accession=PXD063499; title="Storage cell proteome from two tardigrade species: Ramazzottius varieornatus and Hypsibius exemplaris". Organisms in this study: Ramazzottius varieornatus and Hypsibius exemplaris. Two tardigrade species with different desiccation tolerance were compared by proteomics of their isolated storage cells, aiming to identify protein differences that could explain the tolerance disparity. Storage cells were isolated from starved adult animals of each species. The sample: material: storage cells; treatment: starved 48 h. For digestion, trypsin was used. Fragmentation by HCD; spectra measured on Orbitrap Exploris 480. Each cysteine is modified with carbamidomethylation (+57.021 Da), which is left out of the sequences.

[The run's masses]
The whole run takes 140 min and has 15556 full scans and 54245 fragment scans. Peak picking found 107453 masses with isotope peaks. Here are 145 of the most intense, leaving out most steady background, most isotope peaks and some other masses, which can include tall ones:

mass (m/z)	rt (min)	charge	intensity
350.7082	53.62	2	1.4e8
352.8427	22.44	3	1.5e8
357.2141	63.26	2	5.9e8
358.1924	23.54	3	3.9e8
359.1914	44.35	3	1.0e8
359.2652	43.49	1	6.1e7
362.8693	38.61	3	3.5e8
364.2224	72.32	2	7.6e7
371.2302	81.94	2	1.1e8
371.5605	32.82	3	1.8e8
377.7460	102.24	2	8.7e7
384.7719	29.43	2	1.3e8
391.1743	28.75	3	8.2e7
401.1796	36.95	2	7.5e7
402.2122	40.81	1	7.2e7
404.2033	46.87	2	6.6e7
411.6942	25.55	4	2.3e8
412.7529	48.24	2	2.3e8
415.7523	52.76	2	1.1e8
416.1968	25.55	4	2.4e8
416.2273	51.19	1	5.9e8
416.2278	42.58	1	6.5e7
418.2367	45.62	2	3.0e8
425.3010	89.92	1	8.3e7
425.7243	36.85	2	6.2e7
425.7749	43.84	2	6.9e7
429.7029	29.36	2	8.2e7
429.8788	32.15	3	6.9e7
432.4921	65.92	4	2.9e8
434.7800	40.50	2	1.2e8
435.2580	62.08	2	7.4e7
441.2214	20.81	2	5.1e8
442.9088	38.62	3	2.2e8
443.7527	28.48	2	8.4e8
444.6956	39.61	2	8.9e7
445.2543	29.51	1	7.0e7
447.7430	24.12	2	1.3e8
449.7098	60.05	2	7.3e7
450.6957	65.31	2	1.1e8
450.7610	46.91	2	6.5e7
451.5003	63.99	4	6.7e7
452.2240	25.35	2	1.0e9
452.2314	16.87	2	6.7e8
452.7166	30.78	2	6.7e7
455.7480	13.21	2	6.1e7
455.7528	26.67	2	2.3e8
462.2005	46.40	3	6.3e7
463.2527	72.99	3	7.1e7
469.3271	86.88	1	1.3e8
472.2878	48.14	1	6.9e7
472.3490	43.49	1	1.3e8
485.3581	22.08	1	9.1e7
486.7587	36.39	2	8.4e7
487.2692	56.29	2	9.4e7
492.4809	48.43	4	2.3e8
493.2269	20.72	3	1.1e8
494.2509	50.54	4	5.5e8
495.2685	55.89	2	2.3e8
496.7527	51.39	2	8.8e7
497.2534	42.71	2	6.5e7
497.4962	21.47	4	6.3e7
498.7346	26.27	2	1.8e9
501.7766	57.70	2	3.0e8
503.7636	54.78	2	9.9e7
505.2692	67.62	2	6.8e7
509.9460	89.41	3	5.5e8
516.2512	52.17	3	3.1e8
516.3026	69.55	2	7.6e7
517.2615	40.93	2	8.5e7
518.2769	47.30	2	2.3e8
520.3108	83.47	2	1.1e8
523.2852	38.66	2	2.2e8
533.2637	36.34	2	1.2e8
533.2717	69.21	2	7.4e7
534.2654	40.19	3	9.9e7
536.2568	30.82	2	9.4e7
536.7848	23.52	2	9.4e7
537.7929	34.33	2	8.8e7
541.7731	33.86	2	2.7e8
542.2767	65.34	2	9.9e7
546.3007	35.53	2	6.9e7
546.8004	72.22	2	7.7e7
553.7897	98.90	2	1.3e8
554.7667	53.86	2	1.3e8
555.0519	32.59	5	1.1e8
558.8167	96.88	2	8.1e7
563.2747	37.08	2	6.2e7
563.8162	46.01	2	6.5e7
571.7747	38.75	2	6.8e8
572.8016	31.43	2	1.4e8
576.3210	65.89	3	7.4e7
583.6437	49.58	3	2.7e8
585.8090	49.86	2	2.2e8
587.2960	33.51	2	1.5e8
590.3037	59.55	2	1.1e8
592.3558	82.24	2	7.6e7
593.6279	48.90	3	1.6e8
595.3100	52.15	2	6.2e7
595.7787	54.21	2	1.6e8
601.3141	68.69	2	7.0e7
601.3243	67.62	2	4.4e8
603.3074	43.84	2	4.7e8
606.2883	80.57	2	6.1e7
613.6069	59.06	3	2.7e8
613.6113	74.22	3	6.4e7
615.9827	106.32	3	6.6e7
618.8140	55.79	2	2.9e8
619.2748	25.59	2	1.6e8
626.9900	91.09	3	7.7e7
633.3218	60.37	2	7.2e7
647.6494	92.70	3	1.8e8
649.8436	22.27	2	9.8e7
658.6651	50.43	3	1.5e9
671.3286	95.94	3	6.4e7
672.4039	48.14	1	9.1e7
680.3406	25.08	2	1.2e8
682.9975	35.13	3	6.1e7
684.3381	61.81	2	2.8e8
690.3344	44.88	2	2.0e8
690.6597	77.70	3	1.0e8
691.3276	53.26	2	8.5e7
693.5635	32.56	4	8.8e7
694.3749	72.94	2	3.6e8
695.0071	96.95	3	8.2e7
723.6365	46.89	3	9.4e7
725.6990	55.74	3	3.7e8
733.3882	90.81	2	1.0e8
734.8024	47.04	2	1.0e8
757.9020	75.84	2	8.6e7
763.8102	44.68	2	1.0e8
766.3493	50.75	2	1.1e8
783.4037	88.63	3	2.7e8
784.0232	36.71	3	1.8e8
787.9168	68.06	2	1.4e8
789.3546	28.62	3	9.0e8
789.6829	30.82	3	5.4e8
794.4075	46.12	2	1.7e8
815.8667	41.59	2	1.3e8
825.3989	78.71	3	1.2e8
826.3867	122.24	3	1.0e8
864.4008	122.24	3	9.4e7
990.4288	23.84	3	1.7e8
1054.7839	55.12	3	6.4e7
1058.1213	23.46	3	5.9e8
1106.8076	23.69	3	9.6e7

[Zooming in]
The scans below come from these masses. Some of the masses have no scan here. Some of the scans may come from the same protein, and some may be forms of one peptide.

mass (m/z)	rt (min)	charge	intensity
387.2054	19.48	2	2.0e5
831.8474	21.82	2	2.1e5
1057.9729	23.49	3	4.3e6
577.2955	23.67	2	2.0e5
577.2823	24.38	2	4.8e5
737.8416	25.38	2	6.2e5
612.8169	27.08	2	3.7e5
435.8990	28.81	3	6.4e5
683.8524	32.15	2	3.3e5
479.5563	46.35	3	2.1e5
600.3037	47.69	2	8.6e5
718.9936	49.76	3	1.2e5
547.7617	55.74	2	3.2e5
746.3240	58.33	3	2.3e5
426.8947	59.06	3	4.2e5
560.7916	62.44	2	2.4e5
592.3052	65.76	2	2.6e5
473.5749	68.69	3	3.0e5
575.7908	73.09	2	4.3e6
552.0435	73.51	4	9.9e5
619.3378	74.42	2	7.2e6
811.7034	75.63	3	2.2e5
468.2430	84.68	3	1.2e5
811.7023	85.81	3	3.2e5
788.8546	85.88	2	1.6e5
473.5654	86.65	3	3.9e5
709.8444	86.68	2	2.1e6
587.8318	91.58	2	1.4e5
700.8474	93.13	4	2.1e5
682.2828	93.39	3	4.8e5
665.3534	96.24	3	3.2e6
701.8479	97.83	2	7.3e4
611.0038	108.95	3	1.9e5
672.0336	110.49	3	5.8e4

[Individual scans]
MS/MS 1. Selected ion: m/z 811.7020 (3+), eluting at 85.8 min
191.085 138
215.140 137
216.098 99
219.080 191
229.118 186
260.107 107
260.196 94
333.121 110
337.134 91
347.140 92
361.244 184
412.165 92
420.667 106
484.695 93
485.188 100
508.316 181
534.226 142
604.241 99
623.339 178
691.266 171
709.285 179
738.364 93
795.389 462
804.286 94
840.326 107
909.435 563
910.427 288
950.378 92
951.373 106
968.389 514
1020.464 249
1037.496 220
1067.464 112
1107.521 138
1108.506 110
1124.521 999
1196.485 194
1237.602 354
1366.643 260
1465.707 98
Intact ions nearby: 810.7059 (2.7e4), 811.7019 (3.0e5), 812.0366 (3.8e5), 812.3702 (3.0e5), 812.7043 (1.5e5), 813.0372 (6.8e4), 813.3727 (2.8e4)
Fragment annotation: 1124.521 is y10 | 909.435 is y8 | 968.389 is b9 | 795.389 is y7 | 1237.602 is y11 | 1366.643 is y12 | 1020.464 is y9-NH3 | 1037.496 is y9 | 1196.485 is b11 | 219.080 is b2 | 229.118 is int VE | 361.244 is y3 | 508.316 is y4 | 709.285 is b7 | 623.339 is y5 | 691.266 is b7-H2O | 191.085 is a2 | 215.140 is int TI | 1067.464 is b10 | 333.121 is b3 | 840.326 is b8 | 260.107 is int MQ | 951.373 is b9-NH3 | 216.098 is int SQ | 604.241 is b6-H2O | 1465.707 is y13 | 260.196 is y2 | 738.364 is y6 | 950.378 is b9-H2O | 347.140 is int SMQ
Matches:
- M[+15.9949]ANSTTSMQVEISQNGDDFTIK 0.99
Source protein: FABP6 (RvY_12500-1, A0A1D1VQ60)

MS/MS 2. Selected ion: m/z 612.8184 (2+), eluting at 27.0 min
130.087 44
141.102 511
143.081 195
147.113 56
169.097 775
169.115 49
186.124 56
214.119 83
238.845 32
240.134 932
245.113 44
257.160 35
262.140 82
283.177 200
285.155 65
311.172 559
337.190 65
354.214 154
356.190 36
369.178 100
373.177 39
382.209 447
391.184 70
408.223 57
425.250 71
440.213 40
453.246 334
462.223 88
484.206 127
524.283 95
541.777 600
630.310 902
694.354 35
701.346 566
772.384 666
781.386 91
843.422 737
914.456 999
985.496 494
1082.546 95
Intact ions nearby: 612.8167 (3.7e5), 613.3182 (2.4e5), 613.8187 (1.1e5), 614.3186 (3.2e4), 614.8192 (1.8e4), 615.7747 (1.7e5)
Fragment annotation: 914.456 is y10 | 240.134 is b3 | 630.310 is y6 | 169.097 is int AP | 843.422 is y9 | 772.384 is y8 | 541.777 is y12 2+ | 701.346 is y7 | 311.172 is b4 | 141.102 is int AP-CO | 985.496 is y11 | 382.209 is b5 | 453.246 is b6 | 283.177 is a4 | 143.081 is b2 | 354.214 is a5 | 484.206 is int PAAED | 369.178 is int PAAE | 524.283 is b7 | 1082.546 is y12 | 462.223 is y4 | 214.119 is int AAA | 262.140 is y2 | 425.250 is a6 | 391.184 is y3 | 285.155 is int AAAA | 147.113 is y1 | 245.113 is y2-NH3 | 130.087 is y1-NH3
Matches:
- AAPAAAAAPAAEDK 0.90
Source protein: Large ribosomal subunit protein P1 (RvY_15866-1, A0A1D1VXI9)

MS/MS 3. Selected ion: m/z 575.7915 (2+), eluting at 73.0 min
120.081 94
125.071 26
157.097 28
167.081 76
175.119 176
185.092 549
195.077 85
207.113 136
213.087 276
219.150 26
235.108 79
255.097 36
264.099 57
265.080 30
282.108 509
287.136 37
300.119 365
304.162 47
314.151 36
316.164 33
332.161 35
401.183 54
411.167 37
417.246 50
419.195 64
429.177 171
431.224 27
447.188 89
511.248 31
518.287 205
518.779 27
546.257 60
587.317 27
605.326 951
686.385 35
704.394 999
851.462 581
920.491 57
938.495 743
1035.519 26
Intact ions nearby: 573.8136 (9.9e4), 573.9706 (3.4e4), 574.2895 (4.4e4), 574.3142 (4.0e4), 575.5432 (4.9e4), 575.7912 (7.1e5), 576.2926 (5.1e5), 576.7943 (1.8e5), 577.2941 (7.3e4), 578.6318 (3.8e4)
Fragment annotation: 704.394 is y6 | 605.326 is y5 | 938.495 is y8 | 851.462 is y7 | 185.092 is a2 | 282.108 is b3-H2O | 300.119 is b3 | 213.087 is b2 | 175.119 is y1 | 429.177 is b4-H2O | 207.113 is int SF-CO | 120.081 is imm(F) | 447.188 is b4 | 195.077 is b2-H2O | 235.108 is int SF | 419.195 is a4 | 546.257 is b5 | 920.491 is y8-H2O | 417.246 is y3 | 304.162 is y2 | 287.136 is y2-NH3 | 314.151 is int PSF-H2O | 686.385 is y6-H2O | 332.161 is int PSF | 587.317 is y5-H2O
Matches:
- DPSFVSTIER 0.99
Source protein: FABP6 (RvY_12500-1, A0A1D1VQ60)

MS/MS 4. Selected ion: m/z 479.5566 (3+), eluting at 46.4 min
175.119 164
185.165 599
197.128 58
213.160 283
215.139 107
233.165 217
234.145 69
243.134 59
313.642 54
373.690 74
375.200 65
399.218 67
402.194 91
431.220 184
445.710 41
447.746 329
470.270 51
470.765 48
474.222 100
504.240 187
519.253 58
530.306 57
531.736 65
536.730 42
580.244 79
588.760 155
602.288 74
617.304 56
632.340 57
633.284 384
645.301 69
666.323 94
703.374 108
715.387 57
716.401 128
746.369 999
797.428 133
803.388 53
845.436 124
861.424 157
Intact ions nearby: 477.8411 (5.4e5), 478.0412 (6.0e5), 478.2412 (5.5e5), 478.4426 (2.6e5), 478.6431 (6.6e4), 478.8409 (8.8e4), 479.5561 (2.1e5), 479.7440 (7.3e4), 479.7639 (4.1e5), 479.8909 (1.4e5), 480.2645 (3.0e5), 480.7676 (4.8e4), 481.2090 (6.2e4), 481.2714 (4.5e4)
Fragment annotation: 233.165 is a2 | 175.119 is y1 | 588.760 is y10 2+ | 474.222 is y8 2+ | 666.323 is y5 | 402.194 is y6 2+ | 580.244 is y10-NH3 2+ | 645.301 is y11 2+ | 531.736 is y9 2+ | 375.200 is b3 | 519.253 is y4 | 803.388 is y6 | 445.710 is y7 2+
Matches:
- FLNDGSHFQTDR 0.99
Source protein: Lysosomal Pro-X carboxypeptidase (RvY_15197-1, A0A1D1VU18)

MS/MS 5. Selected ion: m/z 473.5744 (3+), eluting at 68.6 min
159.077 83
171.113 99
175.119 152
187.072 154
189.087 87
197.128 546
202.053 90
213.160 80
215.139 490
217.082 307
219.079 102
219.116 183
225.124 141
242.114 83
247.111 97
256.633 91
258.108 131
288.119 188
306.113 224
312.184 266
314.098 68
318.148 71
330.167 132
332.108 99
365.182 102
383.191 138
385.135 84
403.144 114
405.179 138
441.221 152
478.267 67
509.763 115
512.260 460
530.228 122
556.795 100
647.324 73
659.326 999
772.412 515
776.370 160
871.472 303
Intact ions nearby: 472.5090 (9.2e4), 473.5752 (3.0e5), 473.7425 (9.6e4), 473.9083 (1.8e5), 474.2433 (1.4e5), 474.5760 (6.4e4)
Fragment annotation: 659.326 is y5 | 772.412 is y6 | 215.139 is a2 | 512.260 is y4 | 871.472 is y7 | 306.113 is int SAM[+15.9949] | 219.116 is int M[+15.9949]V-CO | 441.221 is y3 | 175.119 is y1 | 225.124 is b2-H2O | 383.191 is b4-H2O | 405.179 is int SAM[+15.9949]V | 330.167 is b3 | 530.228 is b5-H2O | 509.763 is y8 2+ | 219.079 is int AM[+15.9949] | 247.111 is int M[+15.9949]V | 256.633 is y4 2+ | 159.077 is int SA | 213.160 is int VI | 318.148 is int AM[+15.9949]V
Matches:
- ELSAM[+15.9949]VIFAEHR 0.99
Source protein: Lysosomal Pro-X carboxypeptidase (RvY_15197-1, A0A1D1VU18)

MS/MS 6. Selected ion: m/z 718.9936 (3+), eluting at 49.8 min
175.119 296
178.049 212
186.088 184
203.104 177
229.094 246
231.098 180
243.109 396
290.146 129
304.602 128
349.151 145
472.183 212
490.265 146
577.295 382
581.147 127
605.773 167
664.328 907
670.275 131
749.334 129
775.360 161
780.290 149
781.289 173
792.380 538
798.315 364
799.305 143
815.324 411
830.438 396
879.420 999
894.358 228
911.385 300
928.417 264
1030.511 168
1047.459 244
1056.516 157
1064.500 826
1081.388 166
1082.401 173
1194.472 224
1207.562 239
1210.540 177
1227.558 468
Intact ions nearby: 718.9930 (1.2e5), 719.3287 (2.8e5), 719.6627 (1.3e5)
Fragment annotation: 879.420 is y8 | 664.328 is y6 | 1064.500 is y10 | 792.380 is y7 | 1227.558 is y11 | 815.324 is b8 | 577.295 is y5 | 798.315 is b8-NH3 | 911.385 is b9-NH3 | 175.119 is y1 | 928.417 is b9 | 229.094 is b2 | 1047.459 is y10-NH3 | 472.183 is b4 | 186.088 is int QG | 1210.540 is y11-NH3 | 605.773 is y11-NH3 2+ | 775.360 is y7-NH3 | 490.265 is y4 | 349.151 is int YGQ | 290.146 is y2
Matches:
- NNNEQGSAIYGQSQSSSLDR 0.99
Source protein: Uncharacterized protein (RvY_10592-1, A0A1D1VD95)

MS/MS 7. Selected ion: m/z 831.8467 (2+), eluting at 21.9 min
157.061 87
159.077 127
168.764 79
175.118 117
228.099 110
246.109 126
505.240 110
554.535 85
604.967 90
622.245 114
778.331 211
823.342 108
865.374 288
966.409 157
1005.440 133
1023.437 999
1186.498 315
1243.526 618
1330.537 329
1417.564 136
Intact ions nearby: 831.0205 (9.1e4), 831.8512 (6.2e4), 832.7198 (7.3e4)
Fragment annotation: 1023.437 is y10 | 1243.526 is y12 | 1330.537 is y13 | 1186.498 is y11 | 865.374 is y8 | 778.331 is y7 | 966.409 is y9 | 1417.564 is y14 | 1005.440 is y10-H2O | 159.077 is b2 | 246.109 is b3 | 175.118 is y1 | 622.245 is b7-H2O | 505.240 is y4 | 228.099 is b3-H2O | 823.342 is prec-NH3 2+
Matches:
- TGSSSGYGTSGSESQDR 0.99
Source protein: Uncharacterized protein (RvY_10592-1, A0A1D1VD95)

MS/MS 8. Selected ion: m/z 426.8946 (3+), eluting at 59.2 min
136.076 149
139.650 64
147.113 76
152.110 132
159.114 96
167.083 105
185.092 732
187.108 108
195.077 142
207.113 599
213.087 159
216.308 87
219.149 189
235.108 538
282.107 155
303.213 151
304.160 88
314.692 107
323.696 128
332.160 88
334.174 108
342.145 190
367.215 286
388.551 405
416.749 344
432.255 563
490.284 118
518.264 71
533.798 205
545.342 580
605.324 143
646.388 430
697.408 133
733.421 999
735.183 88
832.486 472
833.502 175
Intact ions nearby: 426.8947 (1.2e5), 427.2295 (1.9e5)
Compared with scan 3, the neutral mass is about 128.09 Da heavier. Recurring here: that scan's b2. Moved by the same mass: that scan's y1 to 303.213 (y2 here), y2 to 432.255 (y3 here), y3 to 545.342 (y4 here), y5 to 733.421 (y6 here), y6 to 832.486 (y7 here).
Fragment annotation: 733.421 is y6 | 185.092 is a2 | 207.113 is int SF-CO | 545.342 is y4 | 432.255 is y3 | 235.108 is int SF | 832.486 is y7 | 646.388 is y5 | 388.551 is y10 3+ | 416.749 is y7 2+ | 367.215 is y6 2+ | 533.798 is y9 2+ | 213.087 is b2 | 282.107 is b3-H2O | 303.213 is y2 | 195.077 is b2-H2O | 152.110 is y2 2+ | 323.696 is y5 2+ | 490.284 is y8 2+ | 334.174 is int SFV | 187.108 is int VS | 314.692 is y5-H2O 2+ | 159.114 is int VS-CO | 332.160 is int PSF | 147.113 is y1 | 518.264 is int PSFVS
Matches:
- DPSFVSTIERK 0.99
Source protein: FABP6 (RvY_12500-1, A0A1D1VQ60)

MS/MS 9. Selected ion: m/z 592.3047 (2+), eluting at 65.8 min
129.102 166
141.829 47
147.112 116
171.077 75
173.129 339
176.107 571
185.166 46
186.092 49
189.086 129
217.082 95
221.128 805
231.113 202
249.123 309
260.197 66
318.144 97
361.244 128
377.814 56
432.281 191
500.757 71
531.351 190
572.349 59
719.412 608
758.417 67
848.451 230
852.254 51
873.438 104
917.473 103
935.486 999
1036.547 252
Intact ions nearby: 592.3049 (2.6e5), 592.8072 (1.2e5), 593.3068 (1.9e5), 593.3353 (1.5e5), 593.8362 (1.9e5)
Fragment annotation: 935.486 is y9 | 221.128 is a2 | 719.412 is y7 | 249.123 is b2 | 848.451 is y8 | 231.113 is b2-H2O | 432.281 is y4 | 531.351 is y5 | 129.102 is y1-H2O | 189.086 is int TS | 361.244 is y3 | 147.112 is y1 | 917.473 is y9-H2O | 318.144 is b3-H2O | 217.082 is int SE | 171.077 is int TS-H2O | 260.197 is y2
Matches:
- FTSEGMVATLK 0.99
Source protein: FABP6 (RvY_12500-1, A0A1D1VQ60)

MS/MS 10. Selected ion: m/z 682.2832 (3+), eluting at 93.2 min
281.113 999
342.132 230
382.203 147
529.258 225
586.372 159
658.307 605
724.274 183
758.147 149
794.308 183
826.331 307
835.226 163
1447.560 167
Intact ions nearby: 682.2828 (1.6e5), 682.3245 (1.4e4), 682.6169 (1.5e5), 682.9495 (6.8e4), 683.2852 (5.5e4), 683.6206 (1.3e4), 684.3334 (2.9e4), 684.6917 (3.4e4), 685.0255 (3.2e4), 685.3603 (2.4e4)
Fragment annotation: 281.113 is y2 | 658.307 is b6 | 826.331 is b15 2+ | 342.132 is int PED | 529.258 is b5 | 724.274 is b13 2+ | 1447.560 is b13 | 382.203 is b4-H2O
Matches:
- AAKEEEPEDEDM[+15.9949]GFGLFD 0.90
Source protein: Large ribosomal subunit protein P1 (RvY_15866-1, A0A1D1VXI9)

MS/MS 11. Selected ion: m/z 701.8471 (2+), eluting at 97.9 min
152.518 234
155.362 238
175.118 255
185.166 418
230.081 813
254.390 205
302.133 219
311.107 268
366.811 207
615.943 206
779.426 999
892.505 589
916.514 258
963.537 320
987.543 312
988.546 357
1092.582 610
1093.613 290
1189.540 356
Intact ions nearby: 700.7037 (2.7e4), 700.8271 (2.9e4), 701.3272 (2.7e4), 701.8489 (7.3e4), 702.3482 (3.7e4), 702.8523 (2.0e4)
Fragment annotation: 779.426 is y7 | 1092.582 is y10 | 892.505 is y8 | 963.537 is y9 | 311.107 is b2 | 175.118 is y1
Matches:
- YM[+15.9949]EAIGVGFLMR 0.90
Source protein: FABP6 (RvY_12500-1, A0A1D1VQ60)

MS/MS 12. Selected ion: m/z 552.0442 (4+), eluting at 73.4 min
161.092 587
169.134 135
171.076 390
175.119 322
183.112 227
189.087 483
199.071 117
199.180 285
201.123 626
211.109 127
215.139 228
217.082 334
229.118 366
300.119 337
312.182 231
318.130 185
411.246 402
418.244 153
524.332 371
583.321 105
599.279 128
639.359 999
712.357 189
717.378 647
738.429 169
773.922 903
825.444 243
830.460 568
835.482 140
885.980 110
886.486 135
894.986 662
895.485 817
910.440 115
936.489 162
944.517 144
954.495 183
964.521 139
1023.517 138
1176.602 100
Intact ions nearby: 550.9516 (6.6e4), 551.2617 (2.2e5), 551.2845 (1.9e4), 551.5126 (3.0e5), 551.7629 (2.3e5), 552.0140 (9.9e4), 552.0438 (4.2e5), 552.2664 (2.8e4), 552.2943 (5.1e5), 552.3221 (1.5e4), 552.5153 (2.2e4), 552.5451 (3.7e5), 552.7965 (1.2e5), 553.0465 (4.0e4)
Fragment annotation: 639.359 is y5 | 773.922 is y13 2+ | 895.485 is y15 2+ M+1 | 894.986 is y15 2+ | 717.378 is y12 2+ | 201.123 is int EV-CO | 161.092 is a2 | 830.460 is y14 2+ | 189.087 is b2 | 411.246 is y3 | 171.076 is b2-H2O | 524.332 is y4 | 229.118 is int EV | 300.119 is b3-H2O | 217.082 is int SE | 175.119 is y1 | 312.182 is y2 | 215.139 is int LT | 318.130 is b3 | 738.429 is y6 | 418.244 is y7 2+ | 944.517 is y16 2+ | 835.482 is y7 | 964.521 is y8 | 886.486 is y15-H2O 2+ M+1 | 211.109 is int EV-H2O | 199.071 is int SE-H2O | 885.980 is y15-H2O 2+ | 1176.602 is y10
Matches:
- TSEVEILTRPDEPVDIVHR 0.99
Source protein: Uncharacterized protein (RvY_09835-1, A0A1D1VAR1)

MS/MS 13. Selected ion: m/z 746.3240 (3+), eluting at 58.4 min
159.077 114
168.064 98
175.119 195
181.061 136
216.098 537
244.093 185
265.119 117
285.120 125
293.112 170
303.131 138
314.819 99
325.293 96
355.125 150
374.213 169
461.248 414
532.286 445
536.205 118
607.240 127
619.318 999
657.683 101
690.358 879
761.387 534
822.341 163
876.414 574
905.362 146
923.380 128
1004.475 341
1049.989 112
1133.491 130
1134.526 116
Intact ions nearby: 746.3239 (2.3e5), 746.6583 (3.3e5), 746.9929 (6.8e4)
Fragment annotation: 619.318 is y6 | 690.358 is y7 | 876.414 is y9 | 216.098 is b2 | 761.387 is y8 | 532.286 is y5 | 461.248 is y4 | 1004.475 is y10 | 175.119 is y1 | 244.093 is int QD | 293.112 is int YE | 374.213 is y3 | 822.341 is b8-H2O | 303.131 is b3 | 923.380 is b9-H2O | 285.120 is b3-H2O | 265.119 is int TY | 159.077 is int TG
Matches:
- SQSYDTGTTYEQDAASASQAR 0.99
Source protein: Uncharacterized protein (RvY_10592-1, A0A1D1VD95)

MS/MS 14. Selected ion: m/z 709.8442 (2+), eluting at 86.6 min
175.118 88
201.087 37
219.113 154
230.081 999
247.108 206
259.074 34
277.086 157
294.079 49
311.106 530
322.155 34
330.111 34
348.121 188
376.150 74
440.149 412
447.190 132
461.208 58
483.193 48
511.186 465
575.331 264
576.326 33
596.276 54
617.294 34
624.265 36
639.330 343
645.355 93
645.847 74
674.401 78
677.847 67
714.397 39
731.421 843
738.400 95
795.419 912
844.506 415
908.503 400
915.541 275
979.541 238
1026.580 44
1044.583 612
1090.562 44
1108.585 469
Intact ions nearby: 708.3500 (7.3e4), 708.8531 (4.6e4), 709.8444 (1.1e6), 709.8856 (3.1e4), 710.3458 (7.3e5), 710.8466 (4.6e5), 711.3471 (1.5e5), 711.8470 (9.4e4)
Against scan 11, the neutral mass is about 15.99 Da heavier. Recurring here: scan 11's b2 and y1. Shifted by that mass: that scan's y7 to 795.419, y8 to 908.503, y9 to 979.541, y10 to 1108.585.
Fragment annotation: 795.419 is y7 | 731.421 is y7-CH4SO | 1044.583 is y10-CH4SO | 311.106 is b2 | 1108.585 is y10 | 511.186 is b4 | 844.506 is y8-CH4SO | 440.149 is b3 | 908.503 is y8 | 639.330 is y5 | 915.541 is y9-CH4SO | 575.331 is y5-CH4SO | 979.541 is y9 | 247.108 is b2-CH4SO | 348.121 is int M[+15.9949]EA | 277.086 is int M[+15.9949]E | 447.190 is b4-CH4SO | 738.400 is y6 | 175.118 is y1 | 674.401 is y6-CH4SO | 376.150 is b3-CH4SO | 677.847 is prec-CH4SO 2+ | 461.208 is int M[+15.9949]EAI | 596.276 is a5 | 483.193 is a4 | 201.087 is int EA | 624.265 is b5 | 259.074 is int M[+15.9949]E-H2O | 322.155 is y2 | 330.111 is int M[+15.9949]EA-H2O | 617.294 is b6-CH4SO
Matches:
- YM[+15.9949]EAIGVGFLM[+15.9949]R 0.99
Source protein: FABP6 (RvY_12500-1, A0A1D1VQ60)

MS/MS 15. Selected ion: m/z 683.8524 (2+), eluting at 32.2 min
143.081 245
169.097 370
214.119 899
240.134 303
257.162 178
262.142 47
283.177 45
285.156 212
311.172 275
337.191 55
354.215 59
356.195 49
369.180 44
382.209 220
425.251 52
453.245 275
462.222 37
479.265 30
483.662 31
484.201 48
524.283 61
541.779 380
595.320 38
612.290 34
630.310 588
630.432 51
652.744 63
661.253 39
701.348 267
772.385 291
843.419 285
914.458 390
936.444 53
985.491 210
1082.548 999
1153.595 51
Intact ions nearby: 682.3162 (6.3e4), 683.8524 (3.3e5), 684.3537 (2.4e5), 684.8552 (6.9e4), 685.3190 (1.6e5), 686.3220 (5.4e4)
Compared with scan 2, this peptide measures about 142.07 Da heavier. The peaks in common include scan 2's y6, y7, y8, y9, y10, y11, y12 and y12 2+. Moved by the same mass: that scan's b3 to 382.209 (b5 here), b4 to 453.245 (b6 here), b5 to 524.283 (b7 here), b6 to 595.320 (b8 here).
Fragment annotation: 1082.548 is y12 | 214.119 is b3 | 630.310 is y6 | 914.458 is y10 | 541.779 is y12 2+ | 169.097 is int AP | 240.134 is int AAP | 772.385 is y8 | 843.419 is y9 | 311.172 is int AAAP | 453.245 is b6 | 701.348 is y7 | 143.081 is b2 | 382.209 is b5 | 285.156 is b4 | 985.491 is y11 | 257.162 is a4 | 524.283 is b7 | 354.215 is a5 | 425.251 is a6 | 1153.595 is y13 | 484.201 is int PAAED | 262.142 is y2 | 369.180 is int PAAE | 595.320 is b8 | 462.222 is y4
Matches:
- AAAAPAAAAAPAAEDK 0.99
Source protein: Large ribosomal subunit protein P1 (RvY_15866-1, A0A1D1VXI9)

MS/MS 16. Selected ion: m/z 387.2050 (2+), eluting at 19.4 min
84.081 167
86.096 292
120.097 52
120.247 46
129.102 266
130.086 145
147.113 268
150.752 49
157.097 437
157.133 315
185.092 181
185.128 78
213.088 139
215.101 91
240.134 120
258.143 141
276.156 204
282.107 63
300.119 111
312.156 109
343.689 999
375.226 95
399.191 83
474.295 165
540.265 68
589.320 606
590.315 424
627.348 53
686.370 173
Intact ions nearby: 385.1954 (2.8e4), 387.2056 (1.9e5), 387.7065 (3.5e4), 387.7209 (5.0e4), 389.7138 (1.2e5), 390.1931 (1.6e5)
Fragment annotation: 343.689 is y6 2+ | 589.320 is y5 | 157.097 is a2 | 147.113 is y1 | 129.102 is y1-H2O | 276.156 is y2 | 185.092 is b2 | 686.370 is y6 | 84.081 is imm(K-NH3) | 474.295 is y4 | 130.086 is y1-NH3 | 258.143 is y2-H2O | 213.088 is int PD | 300.119 is b3 | 312.156 is int PDV | 375.226 is y3 | 215.101 is int DV | 399.191 is b4 | 540.265 is int PDVVE | 282.107 is b3-H2O
Matches:
- SPDVVEK 0.99
Source protein: Methionine adenosyltransferase 2 subunit beta (RvY_14413, A0A1D1VR73)

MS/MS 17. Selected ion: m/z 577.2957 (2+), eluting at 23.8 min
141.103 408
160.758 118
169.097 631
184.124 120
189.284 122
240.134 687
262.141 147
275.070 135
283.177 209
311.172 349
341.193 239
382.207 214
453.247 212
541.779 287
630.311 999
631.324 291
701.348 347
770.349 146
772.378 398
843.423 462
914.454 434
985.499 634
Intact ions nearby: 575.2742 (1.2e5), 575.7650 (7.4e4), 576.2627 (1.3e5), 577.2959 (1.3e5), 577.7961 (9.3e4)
Against scan 2, this peptide measures about 71.05 Da lighter. Shared peaks include that scan's y2, y6, y7, y8, y9, y10, y11 and y12 2+. Moved by the same mass: that scan's b4 to 240.134 (b3 here), b5 to 311.172 (b4 here), b6 to 382.207 (b5 here), b7 to 453.247 (b6 here).
Fragment annotation: 630.311 is y6 | 240.134 is b3 | 985.499 is y11 | 169.097 is b2 | 843.423 is y9 | 914.454 is y10 | 141.103 is a2 | 772.378 is y8 | 311.172 is b4 | 701.348 is y7 | 541.779 is y12 2+ | 382.207 is b5 | 453.247 is b6 | 283.177 is a4 | 262.141 is y2
Matches:
- APAAAAAPAAEDK 0.99
Source protein: Large ribosomal subunit protein P1 (RvY_15866-1, A0A1D1VXI9)

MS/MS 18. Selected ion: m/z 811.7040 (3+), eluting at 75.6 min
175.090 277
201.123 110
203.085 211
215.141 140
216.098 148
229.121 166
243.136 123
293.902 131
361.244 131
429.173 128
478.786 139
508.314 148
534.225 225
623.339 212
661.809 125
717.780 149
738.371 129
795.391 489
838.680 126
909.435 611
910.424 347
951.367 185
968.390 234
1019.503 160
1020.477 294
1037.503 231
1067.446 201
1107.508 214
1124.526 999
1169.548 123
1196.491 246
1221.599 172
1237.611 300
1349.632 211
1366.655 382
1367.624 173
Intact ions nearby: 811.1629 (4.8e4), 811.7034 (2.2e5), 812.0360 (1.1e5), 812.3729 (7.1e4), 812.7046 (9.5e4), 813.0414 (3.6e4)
Same precursor as scan 1, but 10 min earlier. A modification may sit on another residue here, which would move the fragments between the two sites. Recurring here: that scan's y5, y6, y7, y8, y9, y10, y11 and y12.
Fragment annotation: 1124.526 is y10 | 909.435 is y8 | 795.391 is y7 | 1366.655 is y12 | 1237.611 is y11 | 175.090 is a2 | 1196.491 is b11 | 968.390 is b9 | 1037.503 is y9 | 1107.508 is y10-NH3 | 623.339 is y5 | 203.085 is b2 | 1349.632 is y12-NH3 | 1067.446 is b10 | 951.367 is b9-NH3 | 229.121 is int VE | 216.098 is int SQ | 508.314 is y4 | 215.141 is int TI | 361.244 is y3 | 738.371 is y6 | 243.136 is int EI | 201.123 is int IS
Matches:
- MANSTTSM[+15.9949]QVEISQNGDDFTIK 0.80
- M[+15.9949]ANSTTSMQVEISQNGDDFTIK 0.15
The doubt is over which residue is modified.
Source protein: FABP6 (RvY_12500-1, A0A1D1VQ60)

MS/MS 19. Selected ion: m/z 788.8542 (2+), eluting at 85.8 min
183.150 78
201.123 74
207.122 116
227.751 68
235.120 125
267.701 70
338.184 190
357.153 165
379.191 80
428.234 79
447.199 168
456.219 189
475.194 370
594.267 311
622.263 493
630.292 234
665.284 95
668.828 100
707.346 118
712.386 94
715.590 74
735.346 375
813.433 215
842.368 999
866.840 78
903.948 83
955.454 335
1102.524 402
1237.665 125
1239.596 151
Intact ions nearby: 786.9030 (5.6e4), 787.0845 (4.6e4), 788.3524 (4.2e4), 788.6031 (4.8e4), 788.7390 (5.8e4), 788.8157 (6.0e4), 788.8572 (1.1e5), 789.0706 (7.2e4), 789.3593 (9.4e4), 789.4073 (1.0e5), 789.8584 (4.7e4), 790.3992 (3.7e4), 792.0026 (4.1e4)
Fragment annotation: 842.368 is y6 | 622.263 is b5 | 1102.524 is y8 | 735.346 is b6 | 475.194 is b4 | 955.454 is y7 | 594.267 is a5 | 630.292 is y4 | 338.184 is y2 | 447.199 is a4 | 1239.596 is y9 | 235.120 is int PH | 668.828 is y10 2+
Matches:
- [-17.0265]-QEPHFIPDYEYR 0.99
Source protein: Uncharacterized protein (RvY_10592-1, A0A1D1VD95)

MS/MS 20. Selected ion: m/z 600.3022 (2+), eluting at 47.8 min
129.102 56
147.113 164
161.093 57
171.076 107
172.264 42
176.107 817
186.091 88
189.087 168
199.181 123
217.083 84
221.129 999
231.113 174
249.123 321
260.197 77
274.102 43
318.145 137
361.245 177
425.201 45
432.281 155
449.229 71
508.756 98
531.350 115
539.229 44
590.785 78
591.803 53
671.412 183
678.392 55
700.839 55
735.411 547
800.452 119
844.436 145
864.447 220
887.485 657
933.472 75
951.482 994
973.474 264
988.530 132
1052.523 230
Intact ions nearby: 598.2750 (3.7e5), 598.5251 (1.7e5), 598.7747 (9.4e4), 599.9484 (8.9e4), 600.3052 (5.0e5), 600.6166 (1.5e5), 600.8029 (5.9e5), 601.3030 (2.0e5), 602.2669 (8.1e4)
Compared with scan 9, this peptide measures about 15.99 Da heavier. Recurring here: that scan's b2, y1, y2, y3, y4 and y5. Moved by the same mass: scan 9's y7 to 735.411, y8 to 864.447, y9 to 951.482.
Fragment annotation: 221.129 is a2 | 951.482 is y9 | 887.485 is y9-CH4SO | 735.411 is y7 | 249.123 is b2 | 1052.523 is y10 | 864.447 is y8 | 671.412 is y7-CH4SO | 361.245 is y3 | 231.113 is b2-H2O | 189.087 is int TS | 147.113 is y1 | 432.281 is y4 | 318.145 is b3-H2O | 988.530 is y10-CH4SO | 800.452 is y8-CH4SO | 531.350 is y5 | 171.076 is int TS-H2O | 217.083 is int SE | 260.197 is y2 | 933.472 is y9-H2O | 161.093 is int TS-CO | 129.102 is y1-H2O | 678.392 is y6 | 274.102 is int SEG
Matches:
- FTSEGM[+15.9949]VATLK 0.99
Source protein: FABP6 (RvY_12500-1, A0A1D1VQ60)

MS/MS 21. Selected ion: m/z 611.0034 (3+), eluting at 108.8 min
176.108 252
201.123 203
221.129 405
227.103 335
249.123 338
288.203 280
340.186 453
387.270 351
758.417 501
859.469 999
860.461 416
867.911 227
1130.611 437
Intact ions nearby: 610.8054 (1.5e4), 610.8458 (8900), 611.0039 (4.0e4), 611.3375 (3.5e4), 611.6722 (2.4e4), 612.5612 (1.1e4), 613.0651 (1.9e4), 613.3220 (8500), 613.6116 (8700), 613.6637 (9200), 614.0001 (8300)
Fragment annotation: 758.417 is y6 | 340.186 is int PEL | 1130.611 is y10 | 221.129 is a2 | 387.270 is y3 | 249.123 is b2 | 227.103 is int PE | 288.203 is y2 | 201.123 is int IS
Matches:
- FTPELISAITDQQVIR 0.90
Source protein: Uncharacterized protein (RvY_09835-1, A0A1D1VAR1)

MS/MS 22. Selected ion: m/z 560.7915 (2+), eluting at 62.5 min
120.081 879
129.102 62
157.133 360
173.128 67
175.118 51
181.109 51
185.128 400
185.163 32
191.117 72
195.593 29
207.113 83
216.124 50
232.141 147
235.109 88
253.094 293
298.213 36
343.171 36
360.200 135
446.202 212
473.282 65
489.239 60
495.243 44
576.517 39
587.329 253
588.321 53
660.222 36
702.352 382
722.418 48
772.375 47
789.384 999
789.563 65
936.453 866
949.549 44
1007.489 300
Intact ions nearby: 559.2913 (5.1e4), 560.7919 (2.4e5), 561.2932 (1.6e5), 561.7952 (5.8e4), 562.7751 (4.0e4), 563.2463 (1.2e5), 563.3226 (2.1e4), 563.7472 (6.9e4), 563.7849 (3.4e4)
Fragment annotation: 789.384 is y7 | 120.081 is imm(F) | 936.453 is y8 | 185.128 is b2 | 702.352 is y6 | 157.133 is a2 | 1007.489 is y9 | 587.329 is y5 | 232.141 is y2 | 360.200 is y3 | 235.109 is int FS | 207.113 is int FS-CO | 473.282 is y4 | 175.118 is y1 | 495.243 is y9-H2O 2+ | 343.171 is y3-NH3
Matches:
- LAFSDNLQGR 0.99
Source protein: Phospholipid/glycerol acyltransferase domain-containing protein (RvY_07172-1, A0A1D1V145)

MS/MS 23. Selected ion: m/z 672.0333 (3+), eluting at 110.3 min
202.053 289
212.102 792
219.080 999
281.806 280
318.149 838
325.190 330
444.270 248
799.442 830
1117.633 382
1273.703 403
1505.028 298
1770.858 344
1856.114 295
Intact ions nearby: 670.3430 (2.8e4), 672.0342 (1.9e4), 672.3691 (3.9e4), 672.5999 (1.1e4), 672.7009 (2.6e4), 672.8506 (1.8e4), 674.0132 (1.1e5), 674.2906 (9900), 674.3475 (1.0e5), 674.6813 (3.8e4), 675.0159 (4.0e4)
Fragment annotation: 219.080 is b2 | 318.149 is b3 | 799.442 is y14 2+ | 212.102 is int PN | 1273.703 is y11
Matches:
- AM[+15.9949]VVPNIGVLLDHPTFFK 0.60
Source protein: Uncharacterized protein (RvY_02268-1, A0A1D1UR74), if the peptide is right

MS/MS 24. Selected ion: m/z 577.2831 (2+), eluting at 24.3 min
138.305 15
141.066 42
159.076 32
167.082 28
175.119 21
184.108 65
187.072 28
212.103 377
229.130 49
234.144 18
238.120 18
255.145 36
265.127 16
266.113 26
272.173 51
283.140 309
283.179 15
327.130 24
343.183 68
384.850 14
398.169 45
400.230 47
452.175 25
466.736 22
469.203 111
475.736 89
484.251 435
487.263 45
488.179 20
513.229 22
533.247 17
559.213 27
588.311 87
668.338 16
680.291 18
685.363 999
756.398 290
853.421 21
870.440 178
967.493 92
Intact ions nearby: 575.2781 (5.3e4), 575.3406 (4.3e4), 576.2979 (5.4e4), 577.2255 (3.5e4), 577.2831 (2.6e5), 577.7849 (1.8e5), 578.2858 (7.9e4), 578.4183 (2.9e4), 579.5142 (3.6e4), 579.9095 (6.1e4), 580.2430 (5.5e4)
Fragment annotation: 685.363 is y7 | 484.251 is y10 2+ | 212.103 is int PN | 283.140 is int PNA | 756.398 is y8 | 870.440 is y9 | 469.203 is b5 | 967.493 is y10 | 475.736 is y10-NH3 2+ | 588.311 is y6 | 343.183 is y7 2+ | 184.108 is int PN-CO | 272.173 is y2 | 400.230 is y4 | 487.263 is y5 | 398.169 is b4 | 255.145 is y2-NH3 | 159.076 is a2 | 187.072 is b2 | 266.113 is b3-H2O | 452.175 is b5-NH3 | 327.130 is int DPN | 853.421 is y9-NH3 | 175.119 is y1 | 533.247 is y11-NH3 2+ | 668.338 is y7-NH3
Matches:
- ADPNAPTSGAPR 0.99
Source protein: Methionine adenosyltransferase 2 subunit beta (RvY_14413, A0A1D1VR73)

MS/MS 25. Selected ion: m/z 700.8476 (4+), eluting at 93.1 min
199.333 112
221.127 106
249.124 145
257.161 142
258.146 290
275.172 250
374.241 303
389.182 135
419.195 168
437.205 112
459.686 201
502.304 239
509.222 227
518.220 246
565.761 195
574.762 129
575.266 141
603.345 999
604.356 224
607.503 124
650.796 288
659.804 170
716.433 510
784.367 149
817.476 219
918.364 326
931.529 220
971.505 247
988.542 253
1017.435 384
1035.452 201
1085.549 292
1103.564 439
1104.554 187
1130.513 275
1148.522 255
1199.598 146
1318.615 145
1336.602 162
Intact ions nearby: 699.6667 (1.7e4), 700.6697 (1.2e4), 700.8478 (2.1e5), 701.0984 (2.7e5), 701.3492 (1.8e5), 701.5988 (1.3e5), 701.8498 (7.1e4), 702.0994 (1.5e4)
Fragment annotation: 603.345 is y5 | 716.433 is y6 | 1103.564 is y10 | 1017.435 is b9-H2O | 918.364 is b8-H2O | 374.241 is y3 | 1085.549 is y10-H2O | 258.146 is y2-NH3 | 1130.513 is b10-H2O | 1148.522 is b10 | 988.542 is y9 | 275.172 is y2 | 971.505 is y9-NH3 | 518.220 is b9 2+ | 502.304 is y4 | 509.222 is b9-H2O 2+ | 931.529 is y8 | 817.476 is y7 | 1035.452 is b9 | 459.686 is b8-H2O 2+ | 565.761 is b10-H2O 2+ | 659.804 is b12-H2O 2+ | 1336.602 is b12 | 249.124 is int TF | 1318.615 is b12-H2O | 257.161 is y2-H2O | 575.266 is b10 2+ M+1 | 574.762 is b10 2+ | 437.205 is int STFT | 221.127 is int TF-CO
Matches:
- ETTM[+15.9949]DGREVLSTFTLDGNTLTQVQK 0.99
Source protein: FABP6 (RvY_12500-1, A0A1D1VQ60)

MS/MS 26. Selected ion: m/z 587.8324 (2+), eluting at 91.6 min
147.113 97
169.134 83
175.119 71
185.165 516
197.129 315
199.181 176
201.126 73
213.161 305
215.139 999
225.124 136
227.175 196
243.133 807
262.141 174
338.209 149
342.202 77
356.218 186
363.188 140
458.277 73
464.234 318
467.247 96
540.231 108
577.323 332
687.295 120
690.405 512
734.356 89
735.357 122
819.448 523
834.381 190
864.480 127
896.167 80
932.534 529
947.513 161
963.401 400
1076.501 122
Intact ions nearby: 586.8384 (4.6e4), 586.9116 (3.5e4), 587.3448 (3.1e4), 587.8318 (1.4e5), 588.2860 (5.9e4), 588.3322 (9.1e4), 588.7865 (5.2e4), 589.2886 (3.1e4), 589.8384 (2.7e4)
Fragment annotation: 215.139 is a2 | 243.133 is b2 | 932.534 is y8 | 819.448 is y7 | 690.405 is y6 | 577.323 is y5 | 464.234 is y4 | 227.175 is int LL | 356.218 is b3 | 199.181 is int LL-CO | 262.141 is y2 | 338.209 is b3-H2O | 363.188 is y3 | 225.124 is b2-H2O | 147.113 is y1 | 467.247 is b4-H2O
Matches:
- ELLEILTTDK 0.99
Source protein: Uncharacterized protein (RvY_09835-1, A0A1D1VAR1)

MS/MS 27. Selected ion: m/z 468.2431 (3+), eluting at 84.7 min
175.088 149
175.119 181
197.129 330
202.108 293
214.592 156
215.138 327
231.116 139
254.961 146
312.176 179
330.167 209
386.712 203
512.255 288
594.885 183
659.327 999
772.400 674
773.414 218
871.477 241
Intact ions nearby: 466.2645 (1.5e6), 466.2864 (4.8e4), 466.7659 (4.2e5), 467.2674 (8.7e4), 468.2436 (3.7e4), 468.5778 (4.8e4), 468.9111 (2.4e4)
Relative to scan 5, the neutral mass is about 15.99 Da lighter. Recurring here: scan 5's b3, y1, y4, y5, y6 and y7.
Fragment annotation: 659.327 is y5 | 772.400 is y6 | 215.138 is a2 | 512.255 is y4 | 871.477 is y7 | 330.167 is b3 | 386.712 is y6 2+ | 175.119 is y1 | 312.176 is y2 | 231.116 is int MV
Matches:
- ELSAMVIFAEHR 0.99
Source protein: Lysosomal Pro-X carboxypeptidase (RvY_15197-1, A0A1D1VU18)

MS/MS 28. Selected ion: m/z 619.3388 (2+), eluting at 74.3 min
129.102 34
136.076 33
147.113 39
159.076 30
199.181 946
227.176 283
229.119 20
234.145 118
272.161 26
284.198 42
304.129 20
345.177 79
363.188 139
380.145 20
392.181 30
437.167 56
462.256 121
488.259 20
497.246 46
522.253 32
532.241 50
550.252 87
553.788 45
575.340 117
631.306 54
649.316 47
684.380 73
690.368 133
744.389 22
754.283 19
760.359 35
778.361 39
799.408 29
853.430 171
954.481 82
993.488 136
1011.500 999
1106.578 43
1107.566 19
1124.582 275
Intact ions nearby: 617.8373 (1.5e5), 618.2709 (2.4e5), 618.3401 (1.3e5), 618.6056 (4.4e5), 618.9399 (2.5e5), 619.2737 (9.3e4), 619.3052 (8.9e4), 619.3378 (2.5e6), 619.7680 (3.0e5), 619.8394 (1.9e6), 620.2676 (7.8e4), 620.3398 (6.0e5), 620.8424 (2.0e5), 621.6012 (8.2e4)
Fragment annotation: 1011.500 is y9 | 199.181 is a2 | 227.176 is b2 | 1124.582 is y10 | 853.430 is y7 | 363.188 is y3 | 993.488 is y9-H2O | 690.368 is y6 | 462.256 is y4 | 234.145 is y2 | 575.340 is y5 | 954.481 is y8 | 345.177 is y3-H2O | 437.167 is int GTYD | 497.246 is y9-H2O 2+ | 553.788 is y10-H2O 2+ | 1106.578 is y10-H2O | 284.198 is b3 | 147.113 is y1 | 129.102 is y1-H2O | 136.076 is imm(Y) | 392.181 is int YDL | 159.076 is int GT | 272.161 is int LGT | 380.145 is int TYD | 229.119 is int DL | 1107.566 is y10-NH3
Matches:
- ILGTYDLVESK 0.99
Source protein: FABP6 (RvY_12500-1, A0A1D1VQ60)

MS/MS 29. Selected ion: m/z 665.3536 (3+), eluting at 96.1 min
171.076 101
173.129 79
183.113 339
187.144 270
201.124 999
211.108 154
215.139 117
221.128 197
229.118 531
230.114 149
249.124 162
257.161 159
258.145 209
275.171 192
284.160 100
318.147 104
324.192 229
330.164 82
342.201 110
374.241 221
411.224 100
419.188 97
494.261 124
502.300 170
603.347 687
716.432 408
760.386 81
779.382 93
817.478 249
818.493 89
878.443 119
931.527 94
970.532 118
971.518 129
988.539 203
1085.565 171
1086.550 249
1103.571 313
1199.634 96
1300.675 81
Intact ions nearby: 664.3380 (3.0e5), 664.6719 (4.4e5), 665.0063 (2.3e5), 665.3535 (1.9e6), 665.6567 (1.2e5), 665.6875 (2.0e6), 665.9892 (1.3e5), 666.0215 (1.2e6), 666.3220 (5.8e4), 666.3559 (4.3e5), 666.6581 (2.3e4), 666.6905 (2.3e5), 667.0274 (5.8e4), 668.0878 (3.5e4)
Relative to scan 25, this peptide measures about 806.32 Da lighter. The peaks in common include scan 25's y3, y4, y5, y6, y7, y8, y9 and y10. Moved by the same mass: that scan's b10 to 342.201 (b3 here).
Fragment annotation: 201.124 is a2 | 603.347 is y5 | 229.118 is b2 | 716.432 is y6 | 1103.571 is y10 | 187.144 is int TL-CO | 1086.550 is y10-NH3 | 817.478 is y7 | 324.192 is b3-H2O | 374.241 is y3 | 258.145 is y2-NH3 | 988.539 is y9 | 221.128 is int TF-CO | 275.171 is y2 | 1085.565 is y10-H2O | 502.300 is y4 | 249.124 is int TF | 257.161 is y2-H2O | 211.108 is b2-H2O | 230.114 is int TQ | 971.518 is y9-NH3 | 970.532 is y9-H2O | 215.139 is int TL | 342.201 is b3 | 411.224 is b4-H2O | 1199.634 is y11-NH3 | 931.527 is y8 | 330.164 is int TLD | 1300.675 is y12-NH3 | 760.386 is b7-H2O
Matches:
- EVLSTFTLDGNTLTQVQK 0.99
Source protein: FABP6 (RvY_12500-1, A0A1D1VQ60)

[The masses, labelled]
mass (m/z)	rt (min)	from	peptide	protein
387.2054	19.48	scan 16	SPDVVEK	Methionine adenosyltransferase 2 subunit beta (A0A1D1VR73)
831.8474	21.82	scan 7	TGSSSGYGTSGSESQDR	Uncharacterized protein (A0A1D1VD95)
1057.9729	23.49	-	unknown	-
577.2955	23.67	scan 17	APAAAAAPAAEDK	Large ribosomal subunit protein P1 (A0A1D1VXI9)
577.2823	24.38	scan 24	ADPNAPTSGAPR	Methionine adenosyltransferase 2 subunit beta (A0A1D1VR73)
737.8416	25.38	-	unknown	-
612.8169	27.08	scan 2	AAPAAAAAPAAEDK	Large ribosomal subunit protein P1 (A0A1D1VXI9)
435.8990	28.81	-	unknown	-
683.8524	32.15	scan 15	AAAAPAAAAAPAAEDK	Large ribosomal subunit protein P1 (A0A1D1VXI9)
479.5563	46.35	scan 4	FLNDGSHFQTDR	Lysosomal Pro-X carboxypeptidase (A0A1D1VU18)
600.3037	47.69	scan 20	FTSEGM[+15.9949]VATLK	FABP6 (A0A1D1VQ60)
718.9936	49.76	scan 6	NNNEQGSAIYGQSQSSSLDR	Uncharacterized protein (A0A1D1VD95)
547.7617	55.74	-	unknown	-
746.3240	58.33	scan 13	SQSYDTGTTYEQDAASASQAR	Uncharacterized protein (A0A1D1VD95)
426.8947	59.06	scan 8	DPSFVSTIERK	FABP6 (A0A1D1VQ60)
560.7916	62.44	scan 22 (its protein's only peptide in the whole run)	LAFSDNLQGR	Phospholipid/glycerol acyltransferase domain-containing protein (A0A1D1V145) (rests on one peptide)
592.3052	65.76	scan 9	FTSEGMVATLK	FABP6 (A0A1D1VQ60)
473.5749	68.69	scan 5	ELSAM[+15.9949]VIFAEHR	Lysosomal Pro-X carboxypeptidase (A0A1D1VU18)
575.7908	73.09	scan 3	DPSFVSTIER	FABP6 (A0A1D1VQ60)
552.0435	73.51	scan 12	TSEVEILTRPDEPVDIVHR	Uncharacterized protein (A0A1D1VAR1)
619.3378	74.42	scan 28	ILGTYDLVESK	FABP6 (A0A1D1VQ60)
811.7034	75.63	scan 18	MANSTTSM[+15.9949]QVEISQNGDDFTIK (site uncertain)	FABP6 (A0A1D1VQ60)
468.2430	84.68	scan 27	ELSAMVIFAEHR	Lysosomal Pro-X carboxypeptidase (A0A1D1VU18)
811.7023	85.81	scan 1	M[+15.9949]ANSTTSMQVEISQNGDDFTIK	FABP6 (A0A1D1VQ60)
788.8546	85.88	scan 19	[-17.0265]-QEPHFIPDYEYR	Uncharacterized protein (A0A1D1VD95)
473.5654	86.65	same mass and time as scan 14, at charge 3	YM[+15.9949]EAIGVGFLM[+15.9949]R	FABP6 (A0A1D1VQ60)
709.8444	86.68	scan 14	YM[+15.9949]EAIGVGFLM[+15.9949]R	FABP6 (A0A1D1VQ60)
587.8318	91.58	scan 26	ELLEILTTDK	Uncharacterized protein (A0A1D1VAR1)
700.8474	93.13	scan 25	ETTM[+15.9949]DGREVLSTFTLDGNTLTQVQK	FABP6 (A0A1D1VQ60)
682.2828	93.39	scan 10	AAKEEEPEDEDM[+15.9949]GFGLFD	Large ribosomal subunit protein P1 (A0A1D1VXI9)
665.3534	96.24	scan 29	EVLSTFTLDGNTLTQVQK	FABP6 (A0A1D1VQ60)
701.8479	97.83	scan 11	YM[+15.9949]EAIGVGFLMR	FABP6 (A0A1D1VQ60)
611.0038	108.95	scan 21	FTPELISAITDQQVIR	Uncharacterized protein (A0A1D1VAR1)
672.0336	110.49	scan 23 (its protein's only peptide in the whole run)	AM[+15.9949]VVPNIGVLLDHPTFFK (uncertain)	Uncharacterized protein (A0A1D1UR74), if the peptide is right (rests on one peptide)

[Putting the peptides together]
- Scans 1, 3, 8, 9, 11, 14, 18, 20, 25, 28 and 29: 8 peptides of FABP6 (RvY_12500-1, A0A1D1VQ60). These scans cover residues 43-53, 58-69, 71-92, 112-136 and 140-161 of its 174 residues.
- Scans 2, 10, 15 and 17: 4 peptides of Large ribosomal subunit protein P1 (RvY_15866-1, A0A1D1VXI9). These scans cover residues 74-89 and 97-114 of its 114 residues.
- Scans 4, 5 and 27: 2 peptides of Lysosomal Pro-X carboxypeptidase (RvY_15197-1, A0A1D1VU18). These scans cover residues 102-113 and 303-314 of its 494 residues.
- Scans 6, 7, 13 and 19: 4 peptides of Uncharacterized protein (RvY_10592-1, A0A1D1VD95). These scans cover residues 85-96, 124-140, 255-274 and 317-337 of its 816 residues.
- Scans 12, 21 and 26: 3 peptides of Uncharacterized protein (RvY_09835-1, A0A1D1VAR1). These scans cover residues 286-295 and 768-802 of its 1803 residues.
- Scans 16 and 24: 2 peptides of Methionine adenosyltransferase 2 subunit beta (RvY_14413, A0A1D1VR73). These scans cover residues 77-83 and 258-269 of its 305 residues.